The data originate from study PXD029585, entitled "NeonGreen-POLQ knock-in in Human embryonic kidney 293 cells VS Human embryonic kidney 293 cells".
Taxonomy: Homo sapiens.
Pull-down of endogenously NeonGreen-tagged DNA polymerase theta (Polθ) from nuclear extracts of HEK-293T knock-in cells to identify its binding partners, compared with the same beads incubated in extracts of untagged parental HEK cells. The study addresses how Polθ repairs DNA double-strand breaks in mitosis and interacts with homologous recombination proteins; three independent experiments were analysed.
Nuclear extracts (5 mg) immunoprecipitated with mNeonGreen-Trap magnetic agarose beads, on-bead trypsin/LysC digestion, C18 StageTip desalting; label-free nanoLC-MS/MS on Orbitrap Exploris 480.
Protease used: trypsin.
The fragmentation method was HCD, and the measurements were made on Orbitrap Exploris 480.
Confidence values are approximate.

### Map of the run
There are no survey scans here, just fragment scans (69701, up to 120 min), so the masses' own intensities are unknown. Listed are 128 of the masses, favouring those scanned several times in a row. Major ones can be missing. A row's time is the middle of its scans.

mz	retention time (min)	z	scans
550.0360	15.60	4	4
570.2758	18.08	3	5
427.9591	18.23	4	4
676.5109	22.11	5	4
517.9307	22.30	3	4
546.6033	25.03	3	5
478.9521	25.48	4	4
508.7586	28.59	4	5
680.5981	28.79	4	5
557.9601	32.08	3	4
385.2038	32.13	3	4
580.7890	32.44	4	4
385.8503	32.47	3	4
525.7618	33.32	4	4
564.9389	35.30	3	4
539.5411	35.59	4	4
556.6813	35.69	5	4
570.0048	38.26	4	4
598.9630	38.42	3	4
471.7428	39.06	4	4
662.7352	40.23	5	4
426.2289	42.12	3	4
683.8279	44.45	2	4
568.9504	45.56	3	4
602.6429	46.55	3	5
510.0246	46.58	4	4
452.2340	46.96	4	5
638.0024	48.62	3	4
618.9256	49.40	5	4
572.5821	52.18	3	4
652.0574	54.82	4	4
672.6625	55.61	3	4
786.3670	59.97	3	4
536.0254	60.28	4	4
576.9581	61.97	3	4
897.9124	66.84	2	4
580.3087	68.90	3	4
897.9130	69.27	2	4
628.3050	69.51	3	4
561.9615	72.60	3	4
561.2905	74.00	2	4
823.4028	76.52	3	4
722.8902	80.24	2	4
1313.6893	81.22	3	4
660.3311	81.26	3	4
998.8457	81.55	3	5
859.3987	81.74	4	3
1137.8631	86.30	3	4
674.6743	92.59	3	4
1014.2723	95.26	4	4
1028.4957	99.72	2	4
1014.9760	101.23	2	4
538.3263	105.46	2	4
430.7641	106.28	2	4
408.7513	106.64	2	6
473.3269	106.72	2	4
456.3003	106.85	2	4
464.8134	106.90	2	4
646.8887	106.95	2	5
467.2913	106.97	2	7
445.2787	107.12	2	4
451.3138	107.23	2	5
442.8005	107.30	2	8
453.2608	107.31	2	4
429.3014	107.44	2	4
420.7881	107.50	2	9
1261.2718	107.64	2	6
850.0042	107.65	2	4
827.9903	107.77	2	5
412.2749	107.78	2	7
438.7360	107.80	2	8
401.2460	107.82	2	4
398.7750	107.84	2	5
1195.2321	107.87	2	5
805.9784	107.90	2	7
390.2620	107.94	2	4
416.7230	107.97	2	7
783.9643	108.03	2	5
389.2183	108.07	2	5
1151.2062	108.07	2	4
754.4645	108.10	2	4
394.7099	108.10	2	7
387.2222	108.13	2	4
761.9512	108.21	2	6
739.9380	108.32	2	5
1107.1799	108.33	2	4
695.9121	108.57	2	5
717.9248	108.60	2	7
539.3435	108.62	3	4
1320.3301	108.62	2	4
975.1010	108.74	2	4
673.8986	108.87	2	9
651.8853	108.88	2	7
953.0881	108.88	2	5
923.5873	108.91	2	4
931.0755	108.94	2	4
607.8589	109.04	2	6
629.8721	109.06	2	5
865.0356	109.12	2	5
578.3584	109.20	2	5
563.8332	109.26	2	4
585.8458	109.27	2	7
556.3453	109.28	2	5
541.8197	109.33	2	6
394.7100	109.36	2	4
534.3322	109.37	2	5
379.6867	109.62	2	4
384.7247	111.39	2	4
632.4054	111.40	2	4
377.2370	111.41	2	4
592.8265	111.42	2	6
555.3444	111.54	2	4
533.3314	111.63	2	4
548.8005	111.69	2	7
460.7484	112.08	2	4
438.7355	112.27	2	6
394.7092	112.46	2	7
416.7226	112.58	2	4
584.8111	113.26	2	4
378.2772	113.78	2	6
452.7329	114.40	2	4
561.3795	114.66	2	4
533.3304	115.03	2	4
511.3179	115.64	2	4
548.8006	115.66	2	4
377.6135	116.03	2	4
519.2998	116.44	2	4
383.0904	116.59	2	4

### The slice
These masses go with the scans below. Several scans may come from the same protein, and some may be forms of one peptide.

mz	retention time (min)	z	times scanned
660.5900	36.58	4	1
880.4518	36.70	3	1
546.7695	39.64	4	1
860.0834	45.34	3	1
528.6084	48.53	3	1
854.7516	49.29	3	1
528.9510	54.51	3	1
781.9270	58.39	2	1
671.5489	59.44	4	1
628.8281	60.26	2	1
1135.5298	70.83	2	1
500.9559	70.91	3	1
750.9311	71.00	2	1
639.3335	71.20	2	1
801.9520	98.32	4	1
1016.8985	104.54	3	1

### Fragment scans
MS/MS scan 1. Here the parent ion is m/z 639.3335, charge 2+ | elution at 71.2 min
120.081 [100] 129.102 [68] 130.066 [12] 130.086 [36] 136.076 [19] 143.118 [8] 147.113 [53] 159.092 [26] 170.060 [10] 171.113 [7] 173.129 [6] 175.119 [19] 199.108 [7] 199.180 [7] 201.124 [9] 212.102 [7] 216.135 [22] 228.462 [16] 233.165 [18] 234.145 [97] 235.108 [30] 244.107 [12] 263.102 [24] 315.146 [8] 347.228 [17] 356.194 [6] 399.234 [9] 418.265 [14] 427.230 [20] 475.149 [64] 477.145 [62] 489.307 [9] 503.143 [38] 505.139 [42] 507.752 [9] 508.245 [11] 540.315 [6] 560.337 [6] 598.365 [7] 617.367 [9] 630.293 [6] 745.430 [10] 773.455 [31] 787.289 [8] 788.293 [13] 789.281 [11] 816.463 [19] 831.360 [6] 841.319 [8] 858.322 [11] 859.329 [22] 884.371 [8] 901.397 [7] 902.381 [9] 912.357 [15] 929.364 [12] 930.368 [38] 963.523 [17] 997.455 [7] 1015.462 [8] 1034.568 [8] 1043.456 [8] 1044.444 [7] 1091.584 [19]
Best match: WGAFAQSILER
Certainty: very high
Alternative assignments: none in contention
Protein: DNA topoisomerase 3-alpha (TOP3A, Q13472)
Assigned peaks:
- Imm-F, 120.081
- Imm-W, 159.092
- y1, 175.119
- b2, 244.107
- b3, 315.146
- y3-H2O, 399.234
- y5, 617.367
- y6, 745.430
- y7, 816.463
- y8, 963.523
- y9, 1034.568
- y10, 1091.584

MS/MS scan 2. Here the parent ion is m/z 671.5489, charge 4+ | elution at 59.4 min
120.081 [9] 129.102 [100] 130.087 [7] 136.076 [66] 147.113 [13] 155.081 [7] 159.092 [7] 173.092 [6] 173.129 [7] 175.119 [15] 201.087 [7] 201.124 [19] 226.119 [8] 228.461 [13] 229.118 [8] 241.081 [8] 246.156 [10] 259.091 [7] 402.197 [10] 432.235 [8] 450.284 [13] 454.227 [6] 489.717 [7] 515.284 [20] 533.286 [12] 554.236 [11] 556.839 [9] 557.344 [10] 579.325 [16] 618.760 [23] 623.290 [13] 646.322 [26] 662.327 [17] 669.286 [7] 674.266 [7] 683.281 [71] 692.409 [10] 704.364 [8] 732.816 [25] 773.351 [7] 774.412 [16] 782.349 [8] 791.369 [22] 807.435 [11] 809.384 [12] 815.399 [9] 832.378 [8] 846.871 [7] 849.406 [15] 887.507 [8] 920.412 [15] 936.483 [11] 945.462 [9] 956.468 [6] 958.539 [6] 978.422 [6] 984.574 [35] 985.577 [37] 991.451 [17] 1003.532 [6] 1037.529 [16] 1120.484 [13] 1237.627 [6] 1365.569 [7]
Best match: HRAEEPEEEEEVVEAEEETWAR
Certainty: very high
Alternative assignments: none in contention
Protein: Zinc finger protein 219 (ZNF219, Q9P2Y4)
Assigned peaks:
- Imm-W, 159.092
- y1, 175.119
- y2, 246.156
- y3, 432.235
- b8 2+, 489.717
- y4, 533.286
- b9 2+, 554.236
- b10 2+, 618.760
- b5, 623.290
- y5, 662.327
- b11 2+, 683.281
- b12 2+, 732.816
- y6-H2O, 773.351
- b13 2+, 782.349
- y6, 791.369
- b14 2+, 846.871
- y7, 920.412
- b8, 978.422
- y8, 991.451
- y9, 1120.484

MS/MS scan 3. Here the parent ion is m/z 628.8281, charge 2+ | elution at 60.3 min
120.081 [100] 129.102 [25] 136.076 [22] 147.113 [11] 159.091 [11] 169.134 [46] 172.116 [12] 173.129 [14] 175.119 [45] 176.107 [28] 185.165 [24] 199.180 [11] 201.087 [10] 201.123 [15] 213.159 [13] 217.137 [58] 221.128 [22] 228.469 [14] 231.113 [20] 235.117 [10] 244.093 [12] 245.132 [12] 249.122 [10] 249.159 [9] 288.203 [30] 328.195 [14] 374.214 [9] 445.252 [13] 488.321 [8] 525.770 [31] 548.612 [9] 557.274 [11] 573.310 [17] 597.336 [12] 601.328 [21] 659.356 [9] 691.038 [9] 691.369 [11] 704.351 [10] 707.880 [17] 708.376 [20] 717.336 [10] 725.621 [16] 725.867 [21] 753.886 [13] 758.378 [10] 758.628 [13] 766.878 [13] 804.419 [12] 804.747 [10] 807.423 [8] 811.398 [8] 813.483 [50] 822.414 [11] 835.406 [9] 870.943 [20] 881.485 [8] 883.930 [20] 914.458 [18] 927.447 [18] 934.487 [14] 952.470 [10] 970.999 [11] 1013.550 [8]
Best match: GGEAEPLDLSLR
Certainty: high
Alternative assignments: none in contention
Protein: Zinc finger protein 219 (ZNF219, Q9P2Y4)
Assigned peaks:
- y1, 175.119
- b3, 244.093
- y2, 288.203
- y4, 488.321
- y7, 813.483

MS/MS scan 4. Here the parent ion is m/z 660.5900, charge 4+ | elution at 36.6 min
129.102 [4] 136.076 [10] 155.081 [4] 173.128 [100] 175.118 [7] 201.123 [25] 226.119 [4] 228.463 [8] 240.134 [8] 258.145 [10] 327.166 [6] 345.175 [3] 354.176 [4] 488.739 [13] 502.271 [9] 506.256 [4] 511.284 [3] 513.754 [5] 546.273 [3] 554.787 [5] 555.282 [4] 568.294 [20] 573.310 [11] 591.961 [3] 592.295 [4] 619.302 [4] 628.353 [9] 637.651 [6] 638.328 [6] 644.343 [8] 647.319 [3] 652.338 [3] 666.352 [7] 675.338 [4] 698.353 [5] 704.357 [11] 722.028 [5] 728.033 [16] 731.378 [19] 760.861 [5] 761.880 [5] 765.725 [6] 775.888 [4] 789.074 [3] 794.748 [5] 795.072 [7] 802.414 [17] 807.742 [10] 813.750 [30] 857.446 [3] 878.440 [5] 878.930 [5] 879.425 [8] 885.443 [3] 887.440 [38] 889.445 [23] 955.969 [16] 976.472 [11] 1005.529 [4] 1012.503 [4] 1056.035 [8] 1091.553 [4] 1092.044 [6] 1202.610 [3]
Best match: SLGSLASLHPRPGEGPGHSASAAGAQAR
Certainty: very high
Alternative assignments: none in contention
Protein: Zinc finger protein 219 (ZNF219, Q9P2Y4)
Assigned peaks:
- internal PG, 155.081
- a2, 173.128
- y1, 175.118
- b2, 201.123
- b3-H2O, 240.134
- b3, 258.145
- b4-H2O, 327.166
- b4, 345.175
- y5, 502.271
- b6-H2O, 511.284
- y11 2+, 513.754
- y6, 573.310
- y19 3+, 591.961
- y19 3+ iso1, 592.295
- y14 2+, 619.302
- b13-H2O 2+, 628.353
- y20 3+, 637.651
- y7, 644.343
- y21 3+, 675.338
- y22 3+, 704.357
- y23 3+, 728.033
- y8, 731.378
- y17 2+, 760.861
- y24 3+, 765.725
- y9, 802.414
- y26 3+, 813.750
- y19-H2O 2+, 878.440
- y19-NH3 2+, 878.930
- y19-NH3 2+ iso1, 879.425
- y19 2+, 887.440
- y10, 889.445
- y20 2+, 955.969
- y21 2+, 1012.503
- y22 2+, 1056.035
- y23 2+, 1091.553

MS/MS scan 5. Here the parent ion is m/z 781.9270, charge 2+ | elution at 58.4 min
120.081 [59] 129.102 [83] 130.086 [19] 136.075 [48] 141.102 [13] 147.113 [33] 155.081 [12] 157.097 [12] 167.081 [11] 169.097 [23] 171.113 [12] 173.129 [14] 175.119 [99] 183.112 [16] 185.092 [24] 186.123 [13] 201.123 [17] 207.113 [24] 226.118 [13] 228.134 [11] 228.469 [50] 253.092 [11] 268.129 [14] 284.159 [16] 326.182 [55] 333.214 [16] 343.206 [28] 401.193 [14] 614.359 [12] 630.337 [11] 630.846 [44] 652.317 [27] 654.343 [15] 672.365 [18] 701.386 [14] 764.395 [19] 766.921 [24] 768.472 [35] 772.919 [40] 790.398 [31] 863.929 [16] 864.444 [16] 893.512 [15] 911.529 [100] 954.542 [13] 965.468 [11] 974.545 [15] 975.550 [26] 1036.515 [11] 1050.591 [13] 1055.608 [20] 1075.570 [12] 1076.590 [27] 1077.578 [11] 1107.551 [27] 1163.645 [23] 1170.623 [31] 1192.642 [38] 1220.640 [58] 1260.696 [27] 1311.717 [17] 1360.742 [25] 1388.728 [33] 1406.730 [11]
Best match: SFGGFRPLSSALPAR
Certainty: very high
Alternative assignments: none in contention
Protein: Zinc finger protein 219 (ZNF219, Q9P2Y4)
Assigned peaks:
- Imm-F, 120.081
- y1, 175.119
- a2, 207.113
- y3-NH3, 326.182
- y3, 343.206
- y6, 614.359
- b6, 652.317
- y7, 701.386
- precursor-H2O 2+, 772.919
- y9-H2O, 893.512
- y9, 911.529
- b10, 1036.515
- y10-NH3, 1050.591
- b11, 1107.551
- a12, 1192.642
- b12, 1220.640
- y13-NH3, 1311.717
- b14, 1388.728

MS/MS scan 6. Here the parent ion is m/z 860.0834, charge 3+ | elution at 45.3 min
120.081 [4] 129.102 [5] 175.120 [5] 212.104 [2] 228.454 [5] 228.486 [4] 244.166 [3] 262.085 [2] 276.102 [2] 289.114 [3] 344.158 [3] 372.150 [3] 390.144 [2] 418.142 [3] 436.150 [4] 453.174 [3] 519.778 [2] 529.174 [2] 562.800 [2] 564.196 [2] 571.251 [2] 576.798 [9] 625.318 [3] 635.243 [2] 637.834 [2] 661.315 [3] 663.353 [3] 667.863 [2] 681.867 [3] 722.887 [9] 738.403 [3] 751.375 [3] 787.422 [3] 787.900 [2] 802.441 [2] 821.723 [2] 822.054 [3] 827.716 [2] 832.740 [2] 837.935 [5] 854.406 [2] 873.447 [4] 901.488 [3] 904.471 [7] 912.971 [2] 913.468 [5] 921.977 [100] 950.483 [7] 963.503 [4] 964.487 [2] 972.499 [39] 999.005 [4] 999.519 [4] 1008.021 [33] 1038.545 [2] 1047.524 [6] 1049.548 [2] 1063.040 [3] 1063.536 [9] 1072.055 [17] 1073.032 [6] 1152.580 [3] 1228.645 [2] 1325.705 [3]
Best match: SSGGM[Oxidation]QATPATEGLARPQAPSSSAFR
Certainty: very high
Alternative assignments: none in contention
Protein: Zinc finger protein 219 (ZNF219, Q9P2Y4)
Assigned peaks:
- Imm-F, 120.081
- y1, 175.120
- internal GGM[Oxidation], 262.085
- internal M[Oxidation]Q, 276.102
- b4, 289.114
- b5-CH4SO, 372.150
- internal GGM[Oxidation]Q, 390.144
- b5-H2O, 418.142
- b5, 436.150
- b7-CH4SO, 571.251
- b7, 635.243
- y12 2+, 637.834
- y14 2+, 722.887
- y7, 751.375
- y16 2+, 837.935
- precursor-NH3 3+, 854.406
- y17 2+, 873.447
- y18-H2O 2+, 912.971
- y18-NH3 2+, 913.468
- y18 2+, 921.977
- y9, 950.483
- y19-H2O 2+, 963.503
- y19 2+, 972.499
- y20-H2O 2+, 999.005
- y20-NH3 2+, 999.519
- y20 2+, 1008.021
- y10, 1047.524
- y21-H2O 2+, 1063.040
- y21-NH3 2+, 1063.536
- y21 2+, 1072.055

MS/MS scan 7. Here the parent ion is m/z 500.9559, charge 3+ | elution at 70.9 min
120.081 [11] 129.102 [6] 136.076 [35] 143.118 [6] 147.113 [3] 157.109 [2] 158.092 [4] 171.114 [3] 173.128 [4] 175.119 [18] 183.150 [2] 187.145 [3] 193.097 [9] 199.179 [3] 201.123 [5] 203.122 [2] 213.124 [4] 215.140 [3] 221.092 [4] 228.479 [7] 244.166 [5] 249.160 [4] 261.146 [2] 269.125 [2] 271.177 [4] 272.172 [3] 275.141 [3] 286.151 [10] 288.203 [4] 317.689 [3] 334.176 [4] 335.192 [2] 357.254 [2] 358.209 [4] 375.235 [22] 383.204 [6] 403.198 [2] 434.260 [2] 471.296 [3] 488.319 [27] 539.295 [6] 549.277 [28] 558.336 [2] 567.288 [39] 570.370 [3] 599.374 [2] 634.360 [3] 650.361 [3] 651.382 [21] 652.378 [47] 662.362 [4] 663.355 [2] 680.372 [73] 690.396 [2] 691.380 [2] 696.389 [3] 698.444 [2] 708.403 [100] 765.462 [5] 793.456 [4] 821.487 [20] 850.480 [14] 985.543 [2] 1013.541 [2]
Best match: REPPSLLGYLSLR
Certainty: very high
Alternative assignments: none in contention
Protein: Zinc finger protein 219 (ZNF219, Q9P2Y4)
Assigned peaks:
- Imm-Y, 136.076
- internal LG-CO, 143.118
- y1-H2O, 157.109
- y1-NH3, 158.092
- internal LG, 171.114
- internal SL-CO, 173.128
- y1, 175.119
- internal GY-CO, 193.097
- internal SL, 201.123
- internal GY, 221.092
- b2-NH3, 269.125
- y2-NH3, 271.177
- b5-H2O 2+, 275.141
- b2, 286.151
- y2, 288.203
- internal LGY, 334.176
- y3-NH3, 358.209
- y3, 375.235
- b3, 383.204
- y4-NH3, 471.296
- y4, 488.319
- a5, 539.295
- b5-H2O, 549.277
- b5, 567.288
- y5-NH3, 634.360
- y5, 651.382
- a6, 652.378
- b6-H2O, 662.362
- b6, 680.372
- y6-H2O, 690.396
- y6-NH3, 691.380
- y6, 708.403
- a7, 765.462
- b7, 793.456
- y7, 821.487
- b8, 850.480
- a9, 985.543
- b9, 1013.541

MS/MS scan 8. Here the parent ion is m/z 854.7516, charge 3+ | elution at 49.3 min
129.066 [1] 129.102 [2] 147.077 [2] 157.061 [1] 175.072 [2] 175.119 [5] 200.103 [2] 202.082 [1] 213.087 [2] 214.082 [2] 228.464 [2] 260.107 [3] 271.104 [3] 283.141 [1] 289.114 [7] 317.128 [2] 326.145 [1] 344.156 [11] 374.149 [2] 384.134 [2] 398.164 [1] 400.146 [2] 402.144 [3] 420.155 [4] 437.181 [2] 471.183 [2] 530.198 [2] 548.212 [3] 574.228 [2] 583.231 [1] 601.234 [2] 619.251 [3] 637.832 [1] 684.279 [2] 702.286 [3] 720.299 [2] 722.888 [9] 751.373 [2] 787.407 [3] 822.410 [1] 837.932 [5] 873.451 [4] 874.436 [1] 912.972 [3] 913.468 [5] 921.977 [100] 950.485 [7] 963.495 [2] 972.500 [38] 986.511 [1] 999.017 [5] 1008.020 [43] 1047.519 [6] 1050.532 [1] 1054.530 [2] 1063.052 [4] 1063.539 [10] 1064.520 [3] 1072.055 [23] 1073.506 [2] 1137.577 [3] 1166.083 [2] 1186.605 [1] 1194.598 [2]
Relative to scan 6, the neutral mass is about 16.00 Da lighter. The peaks in common include that scan's y12 2+, y14 2+, y16 2+, y17 2+, y18 2+, y19 2+, y20 2+ and y21 2+. Shifted by that mass: scan 6's b5 to 420.155, b7 to 619.251.
Best match: SSGGMQATPATEGLARPQAPSSSAFR
Certainty: very high
Alternative assignments: none in contention
Protein: Zinc finger protein 219 (ZNF219, Q9P2Y4)
Assigned peaks:
- a2, 147.077
- b2-H2O, 157.061
- b2, 175.072
- y1, 175.119
- internal QA, 200.103
- internal SGG, 202.082
- b3-H2O, 214.082
- internal MQ, 260.107
- b4-H2O, 271.104
- b4, 289.114
- internal GMQ, 317.128
- internal GGMQ, 374.149
- b5-H2O, 402.144
- b5, 420.155
- b6-H2O, 530.198
- b6, 548.212
- b7-H2O, 601.234
- b7, 619.251
- y12 2+, 637.832
- b8-H2O, 702.286
- b8, 720.299
- y14 2+, 722.888
- y7, 751.373
- y15 2+, 787.407
- y8, 822.410
- y16 2+, 837.932
- y17 2+, 873.451
- y18-H2O 2+, 912.972
- y18-NH3 2+, 913.468
- y18 2+, 921.977
- y19-H2O 2+, 963.495
- y19 2+, 972.500
- y20-H2O 2+, 999.017
- y20 2+, 1008.020
- y10, 1047.519
- y21-H2O 2+, 1063.052
- y21-NH3 2+, 1063.539
- y21 2+, 1072.055
- y22 2+, 1137.577
- y23 2+, 1166.083
- y11-NH3, 1186.605
- y24 2+, 1194.598

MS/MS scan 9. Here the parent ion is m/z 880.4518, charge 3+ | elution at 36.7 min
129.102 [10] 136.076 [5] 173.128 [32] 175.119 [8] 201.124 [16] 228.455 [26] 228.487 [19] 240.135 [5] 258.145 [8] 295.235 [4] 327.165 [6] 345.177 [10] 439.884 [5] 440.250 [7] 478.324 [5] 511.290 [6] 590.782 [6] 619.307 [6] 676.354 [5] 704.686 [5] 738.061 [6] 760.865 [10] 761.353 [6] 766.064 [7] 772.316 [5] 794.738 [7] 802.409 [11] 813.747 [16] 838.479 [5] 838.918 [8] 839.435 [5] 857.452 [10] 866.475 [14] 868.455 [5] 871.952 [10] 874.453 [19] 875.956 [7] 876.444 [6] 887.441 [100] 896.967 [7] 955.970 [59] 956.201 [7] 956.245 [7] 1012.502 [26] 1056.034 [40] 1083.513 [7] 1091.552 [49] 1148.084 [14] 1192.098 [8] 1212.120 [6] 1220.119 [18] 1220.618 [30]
Same neutral mass as scan 4, in a different charge state and at about the same time. The peaks in common include scan 4's y14 2+, y17 2+, y19 2+, y20 2+, y21 2+, y22 2+, y23 2+ and y26 3+.
Best match: SLGSLASLHPRPGEGPGHSASAAGAQAR
Certainty: very high
Alternative assignments: none in contention
Protein: Zinc finger protein 219 (ZNF219, Q9P2Y4)
Assigned peaks:
- a2, 173.128
- y1, 175.119
- b2, 201.124
- b3-H2O, 240.135
- b3, 258.145
- b4-H2O, 327.165
- b4, 345.177
- b5-H2O, 440.250
- b6-H2O, 511.290
- y14 2+, 619.307
- y17 2+, 760.865
- y25 3+, 794.738
- y9, 802.409
- y26 3+, 813.747
- a9, 838.479
- y18 2+, 838.918
- b9, 866.475
- precursor-H2O 3+, 874.453
- b18 2+, 875.956
- y19 2+, 887.441
- y20 2+, 955.970
- y21 2+, 1012.502
- y22 2+, 1056.034
- y23 2+, 1091.552
- y24 2+, 1148.084
- y26 2+, 1220.119
- y26 2+ iso1, 1220.618

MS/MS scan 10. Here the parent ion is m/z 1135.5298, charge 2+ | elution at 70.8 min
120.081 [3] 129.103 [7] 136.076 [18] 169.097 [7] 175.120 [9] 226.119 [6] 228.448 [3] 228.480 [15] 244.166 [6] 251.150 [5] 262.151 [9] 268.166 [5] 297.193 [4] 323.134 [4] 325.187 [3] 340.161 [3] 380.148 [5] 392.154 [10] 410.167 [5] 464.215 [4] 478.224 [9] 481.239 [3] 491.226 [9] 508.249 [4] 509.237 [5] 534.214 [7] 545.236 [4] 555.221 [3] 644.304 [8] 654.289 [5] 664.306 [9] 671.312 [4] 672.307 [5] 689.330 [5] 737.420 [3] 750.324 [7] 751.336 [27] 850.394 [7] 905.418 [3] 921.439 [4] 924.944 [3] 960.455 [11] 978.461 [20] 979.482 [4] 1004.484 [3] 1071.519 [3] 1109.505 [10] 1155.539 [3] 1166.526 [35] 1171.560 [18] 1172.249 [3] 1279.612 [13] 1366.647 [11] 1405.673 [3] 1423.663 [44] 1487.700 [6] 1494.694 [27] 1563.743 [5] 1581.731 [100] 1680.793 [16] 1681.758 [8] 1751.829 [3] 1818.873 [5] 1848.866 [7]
Best match: YSNGPAVSAGSLGMGAVSWSESR
Certainty: very high
Alternative assignments: none in contention
Protein: Zinc finger protein 219 (ZNF219, Q9P2Y4)
Assigned peaks:
- Imm-Y, 136.076
- internal PA, 169.097
- y1, 175.120
- internal GPA, 226.119
- y2, 262.151
- internal PAV, 268.166
- internal GPAV, 325.187
- internal NGPA, 340.161
- y4, 478.224
- y5, 664.306
- b7-H2O, 671.312
- b7-NH3, 672.307
- b7, 689.330
- y6, 751.336
- y7, 850.394
- y8, 921.439
- y19 2+, 924.944
- y9-H2O, 960.455
- y9, 978.461
- y10, 1109.505
- y11, 1166.526
- y12, 1279.612
- y13, 1366.647
- y14-H2O, 1405.673
- y14, 1423.663
- y15, 1494.694
- y16-H2O, 1563.743
- y16, 1581.731
- y17, 1680.793
- y18, 1751.829
- y19, 1848.866

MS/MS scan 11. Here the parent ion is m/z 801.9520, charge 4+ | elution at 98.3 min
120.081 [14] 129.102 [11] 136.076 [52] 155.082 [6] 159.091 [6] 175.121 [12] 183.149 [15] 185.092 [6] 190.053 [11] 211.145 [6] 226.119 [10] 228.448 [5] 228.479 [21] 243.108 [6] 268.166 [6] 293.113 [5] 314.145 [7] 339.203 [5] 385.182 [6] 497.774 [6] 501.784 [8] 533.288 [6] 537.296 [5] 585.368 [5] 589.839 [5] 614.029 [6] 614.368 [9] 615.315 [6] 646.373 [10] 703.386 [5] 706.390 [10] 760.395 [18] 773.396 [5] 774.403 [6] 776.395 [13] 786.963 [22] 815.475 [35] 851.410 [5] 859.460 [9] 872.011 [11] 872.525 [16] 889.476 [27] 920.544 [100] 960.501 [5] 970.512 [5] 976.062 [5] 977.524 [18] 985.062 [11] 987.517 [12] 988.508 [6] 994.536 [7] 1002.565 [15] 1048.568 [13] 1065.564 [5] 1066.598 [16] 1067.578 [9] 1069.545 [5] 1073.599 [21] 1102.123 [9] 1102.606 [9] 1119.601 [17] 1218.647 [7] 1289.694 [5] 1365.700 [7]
Best match: APQPPDLGLLAYEPLGPALLLAPAPTPAERR
Certainty: high
Alternative assignments: none in contention
Protein: Zinc finger protein 219 (ZNF219, Q9P2Y4)
Assigned peaks:
- Imm-Y, 136.076
- internal GP, 155.082
- y1, 175.121
- internal PL-CO, 183.149
- internal PL, 211.145
- internal PQ, 226.119
- internal PLG, 268.166
- internal YE, 293.113
- internal LGPA, 339.203
- y9 2+, 497.774
- y10 2+, 533.288
- y11 2+, 589.839
- y18 3+, 614.029
- y18 3+ iso1, 614.368
- y12 2+, 646.373
- b8, 776.395
- y15 2+, 786.963
- y16 2+, 815.475
- y17 2+, 872.011
- b9, 889.476
- y18 2+, 920.544
- y19-H2O 2+, 976.062
- y9-NH3, 977.524
- y19 2+, 985.062
- y9, 994.536
- b10, 1002.565
- y10-NH3, 1048.568
- y10, 1065.564
- y20 2+, 1066.598
- b11, 1073.599
- y21 2+, 1102.123
- b12-H2O, 1218.647
- b13, 1365.700

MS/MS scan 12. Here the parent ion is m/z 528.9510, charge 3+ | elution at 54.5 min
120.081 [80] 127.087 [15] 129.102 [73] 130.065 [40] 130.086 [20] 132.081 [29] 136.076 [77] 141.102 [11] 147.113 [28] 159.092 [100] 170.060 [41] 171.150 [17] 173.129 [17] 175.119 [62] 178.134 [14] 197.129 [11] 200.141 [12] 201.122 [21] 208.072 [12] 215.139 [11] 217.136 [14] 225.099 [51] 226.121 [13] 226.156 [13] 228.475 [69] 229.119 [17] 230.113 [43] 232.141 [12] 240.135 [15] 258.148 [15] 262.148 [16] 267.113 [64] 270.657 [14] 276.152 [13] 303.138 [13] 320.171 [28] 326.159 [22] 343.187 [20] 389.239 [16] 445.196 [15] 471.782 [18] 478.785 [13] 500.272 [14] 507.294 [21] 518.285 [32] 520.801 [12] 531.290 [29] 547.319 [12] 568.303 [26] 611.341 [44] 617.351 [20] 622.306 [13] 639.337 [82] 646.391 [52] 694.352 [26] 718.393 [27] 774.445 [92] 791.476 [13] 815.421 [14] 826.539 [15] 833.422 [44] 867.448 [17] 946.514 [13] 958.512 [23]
Best match: WRPQALDTVELEK
Certainty: very high
Alternative assignments: none in contention
Protein: DNA topoisomerase 3-alpha (TOP3A, Q13472)
Assigned peaks:
- y1-H2O, 129.102
- y2-NH3 2+, 130.065
- y1-NH3, 130.086
- y1, 147.113
- Imm-W, 159.092
- y2-H2O, 258.148
- y2, 276.152
- b5 2+, 320.171
- b2-NH3, 326.159
- b2, 343.187
- y3, 389.239
- internal DTVE, 445.196
- y4-H2O, 500.272
- y4, 518.285
- b4, 568.303
- a5, 611.341
- y5, 617.351
- b5-NH3, 622.306
- b5, 639.337
- y6, 718.393
- y7-H2O, 815.421
- y7, 833.422
- b7, 867.448
- y8, 946.514

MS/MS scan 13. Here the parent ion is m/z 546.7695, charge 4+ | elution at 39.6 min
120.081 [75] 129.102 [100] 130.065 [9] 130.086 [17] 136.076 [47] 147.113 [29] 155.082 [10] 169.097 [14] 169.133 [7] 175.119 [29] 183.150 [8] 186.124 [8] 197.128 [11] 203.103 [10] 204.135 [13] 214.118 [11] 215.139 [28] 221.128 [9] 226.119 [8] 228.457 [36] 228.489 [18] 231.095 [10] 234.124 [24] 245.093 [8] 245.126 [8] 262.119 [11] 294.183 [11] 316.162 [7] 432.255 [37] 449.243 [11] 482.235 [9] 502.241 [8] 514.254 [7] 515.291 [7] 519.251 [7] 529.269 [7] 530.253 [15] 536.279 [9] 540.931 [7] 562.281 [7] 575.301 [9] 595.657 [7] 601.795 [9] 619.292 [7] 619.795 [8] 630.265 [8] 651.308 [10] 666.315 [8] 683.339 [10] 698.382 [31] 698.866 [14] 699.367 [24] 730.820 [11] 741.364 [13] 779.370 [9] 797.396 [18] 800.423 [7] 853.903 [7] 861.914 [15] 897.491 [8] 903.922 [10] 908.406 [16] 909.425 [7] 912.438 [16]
Best match: VNFTEIDKNSKEQDNQFK
Certainty: very high
Alternative assignments: none in contention
Protein: ATPase family gene 2 protein homolog A (AFG2A, Q8NB90)
Assigned peaks:
- Imm-F, 120.081
- y1-H2O, 129.102
- y1-NH3, 130.086
- y1, 147.113
- a2, 186.124
- b2, 214.118
- y2, 294.183
- y4-NH3, 519.251
- y4, 536.279
- y10 2+, 619.292
- y10 2+ iso1, 619.795
- y5, 651.308
- y11 2+, 683.339
- y6, 779.370
- y13 2+, 797.396
- y14 2+, 861.914
- y15-NH3 2+, 903.922
- y7, 908.406
- y15 2+, 912.438

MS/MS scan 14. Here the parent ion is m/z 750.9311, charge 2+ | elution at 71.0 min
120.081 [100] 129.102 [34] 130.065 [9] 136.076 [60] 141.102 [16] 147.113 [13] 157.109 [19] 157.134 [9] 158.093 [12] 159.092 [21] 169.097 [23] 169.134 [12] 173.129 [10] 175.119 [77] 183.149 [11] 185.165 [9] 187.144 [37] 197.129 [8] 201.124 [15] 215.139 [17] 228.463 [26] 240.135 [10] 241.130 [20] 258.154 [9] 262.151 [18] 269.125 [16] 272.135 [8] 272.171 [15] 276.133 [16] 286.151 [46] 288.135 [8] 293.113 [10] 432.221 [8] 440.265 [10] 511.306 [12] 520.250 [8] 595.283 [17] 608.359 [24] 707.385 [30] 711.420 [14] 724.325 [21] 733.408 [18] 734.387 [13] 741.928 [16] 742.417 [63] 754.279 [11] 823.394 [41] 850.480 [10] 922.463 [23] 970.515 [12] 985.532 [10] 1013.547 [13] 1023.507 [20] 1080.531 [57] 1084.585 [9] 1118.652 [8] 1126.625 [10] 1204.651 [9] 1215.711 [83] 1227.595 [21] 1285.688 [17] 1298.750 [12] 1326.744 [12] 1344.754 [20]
Same neutral mass as scan 7, in a different charge state and at about the same time. Shared peaks include that scan's b2, b8, b9 and y1.
Best match: REPPSLLGYLSLR
Certainty: very high
Alternative assignments: none in contention
Protein: Zinc finger protein 219 (ZNF219, Q9P2Y4)
Assigned peaks:
- Imm-Y, 136.076
- y1-H2O, 157.109
- y1-NH3, 158.093
- y1, 175.119
- a2, 258.154
- b2-NH3, 269.125
- b2, 286.151
- y9 2+, 511.306
- y11 2+, 608.359
- precursor-H2O 2+, 741.928
- precursor-NH3 2+, 742.417
- b8, 850.480
- b9, 1013.547
- y10, 1118.652
- b10, 1126.625
- y11, 1215.711
- a12, 1298.750
- b12, 1326.744
- y12, 1344.754

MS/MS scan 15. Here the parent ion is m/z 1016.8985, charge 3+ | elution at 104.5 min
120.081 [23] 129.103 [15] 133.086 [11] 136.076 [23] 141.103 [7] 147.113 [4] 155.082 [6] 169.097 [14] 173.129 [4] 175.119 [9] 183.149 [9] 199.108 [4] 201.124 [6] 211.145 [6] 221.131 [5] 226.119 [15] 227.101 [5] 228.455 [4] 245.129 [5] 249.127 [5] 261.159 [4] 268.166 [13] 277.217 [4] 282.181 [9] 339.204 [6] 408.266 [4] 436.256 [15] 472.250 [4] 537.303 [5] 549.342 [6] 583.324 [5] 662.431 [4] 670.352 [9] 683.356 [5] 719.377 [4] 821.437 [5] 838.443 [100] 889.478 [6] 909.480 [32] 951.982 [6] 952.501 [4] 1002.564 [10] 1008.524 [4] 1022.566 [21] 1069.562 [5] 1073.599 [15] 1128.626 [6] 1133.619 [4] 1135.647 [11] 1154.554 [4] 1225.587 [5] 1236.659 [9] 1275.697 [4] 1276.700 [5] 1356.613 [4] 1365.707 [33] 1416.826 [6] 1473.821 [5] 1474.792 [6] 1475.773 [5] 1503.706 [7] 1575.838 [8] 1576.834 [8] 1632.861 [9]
Against scan 11, this peptide measures about 156.11 Da lighter. The peaks in common include scan 11's b9, b10, b11, b13 and y1. Moved by the same mass: that scan's y9 to 838.443 (y8 here).
Best match: APQPPDLGLLAYEPLGPALLLAPAPTPAER
Certainty: very high
Alternative assignments: none in contention
Protein: Zinc finger protein 219 (ZNF219, Q9P2Y4)
Assigned peaks:
- Imm-Y, 136.076
- a2, 141.103
- internal GP, 155.082
- b2, 169.097
- y1, 175.119
- internal PL-CO, 183.149
- internal PT, 199.108
- internal PL, 211.145
- internal PQ, 226.119
- internal EP, 227.101
- internal PLG, 268.166
- internal PAL, 282.181
- internal LGPA, 339.204
- internal PLGPA, 436.256
- y4, 472.250
- internal PLGPAL, 549.342
- y6, 670.352
- b7, 719.377
- y8, 838.443
- b9, 889.478
- y9, 909.480
- b10, 1002.564
- y10, 1022.566
- b11, 1073.599
- y22-NH3 2+, 1128.626
- y11, 1135.647
- b12, 1236.659
- b13, 1365.707
- y14, 1416.826
- b15, 1575.838
- b15 iso1, 1576.834
- b16, 1632.861

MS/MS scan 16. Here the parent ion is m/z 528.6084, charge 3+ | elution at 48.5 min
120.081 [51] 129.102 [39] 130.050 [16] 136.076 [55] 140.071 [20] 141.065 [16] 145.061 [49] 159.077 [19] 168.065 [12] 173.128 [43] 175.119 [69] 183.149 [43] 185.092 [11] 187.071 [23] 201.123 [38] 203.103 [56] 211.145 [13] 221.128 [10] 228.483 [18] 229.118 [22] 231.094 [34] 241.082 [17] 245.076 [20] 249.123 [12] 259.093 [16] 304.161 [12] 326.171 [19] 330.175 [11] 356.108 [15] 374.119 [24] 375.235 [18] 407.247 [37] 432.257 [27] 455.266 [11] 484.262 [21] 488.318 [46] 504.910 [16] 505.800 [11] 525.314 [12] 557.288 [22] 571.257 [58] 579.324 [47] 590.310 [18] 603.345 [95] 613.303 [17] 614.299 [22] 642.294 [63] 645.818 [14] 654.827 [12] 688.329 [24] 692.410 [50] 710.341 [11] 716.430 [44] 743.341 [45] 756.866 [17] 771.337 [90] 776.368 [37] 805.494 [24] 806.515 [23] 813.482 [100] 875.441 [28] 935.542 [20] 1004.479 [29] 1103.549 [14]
Compared with scan 3, the neutral mass is about 327.16 Da heavier. Shared peaks include that scan's y1, y4 and y7. Moved by the same mass: scan 3's b3 to 571.257 (b6 here).
Best match: NGRGGEAEPLDLSLR
Certainty: very high
Alternative assignments: none in contention
Protein: Zinc finger protein 219 (ZNF219, Q9P2Y4)
Assigned peaks:
- y1, 175.119
- internal PLD, 326.171
- y3, 375.235
- y7 2+, 407.247
- y4, 488.318
- b6, 571.257
- y5, 603.345
- a7, 614.299
- b7, 642.294
- y6, 716.430
- a8, 743.341
- b8, 771.337
- y7, 813.482
Probable second peptide in the scan: SGEEDEEILFKER/3 at m/z 527.59, with b2 145.061, y2 304.161, y3 432.257, y4 579.324, y5 692.410, y6 805.494

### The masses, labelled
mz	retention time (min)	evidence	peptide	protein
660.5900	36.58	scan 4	SLGSLASLHPRPGEGPGHSASAAGAQAR	ZNF219
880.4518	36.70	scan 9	SLGSLASLHPRPGEGPGHSASAAGAQAR	ZNF219
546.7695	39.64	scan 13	VNFTEIDKNSKEQDNQFK	AFG2A
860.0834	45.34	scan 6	SSGGM[Oxidation]QATPATEGLARPQAPSSSAFR	ZNF219
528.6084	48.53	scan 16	NGRGGEAEPLDLSLR	ZNF219
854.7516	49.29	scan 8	SSGGMQATPATEGLARPQAPSSSAFR	ZNF219
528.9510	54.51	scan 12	WRPQALDTVELEK	TOP3A
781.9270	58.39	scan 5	SFGGFRPLSSALPAR	ZNF219
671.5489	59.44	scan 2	HRAEEPEEEEEVVEAEEETWAR	ZNF219
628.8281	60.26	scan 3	GGEAEPLDLSLR	ZNF219
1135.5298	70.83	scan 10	YSNGPAVSAGSLGMGAVSWSESR	ZNF219
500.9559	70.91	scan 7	REPPSLLGYLSLR	ZNF219
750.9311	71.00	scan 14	REPPSLLGYLSLR	ZNF219
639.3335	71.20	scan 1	WGAFAQSILER	TOP3A
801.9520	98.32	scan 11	APQPPDLGLLAYEPLGPALLLAPAPTPAERR	ZNF219
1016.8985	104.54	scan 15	APQPPDLGLLAYEPLGPALLLAPAPTPAER	ZNF219

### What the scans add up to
- Scans 1 and 12: 2 peptides of DNA topoisomerase 3-alpha (TOP3A, Q13472). These scans cover residues 322-334 and 389-399 of its 1001 residues.
- Scans 2, 3, 4, 5, 6, 7, 8, 9, 10, 11, 14, 15 and 16: 10 peptides of Zinc finger protein 219 (ZNF219, Q9P2Y4). These scans cover residues 29-51, 139-164, 343-385, 403-417, 421-442, 445-472 and 618-632 of its 722 residues.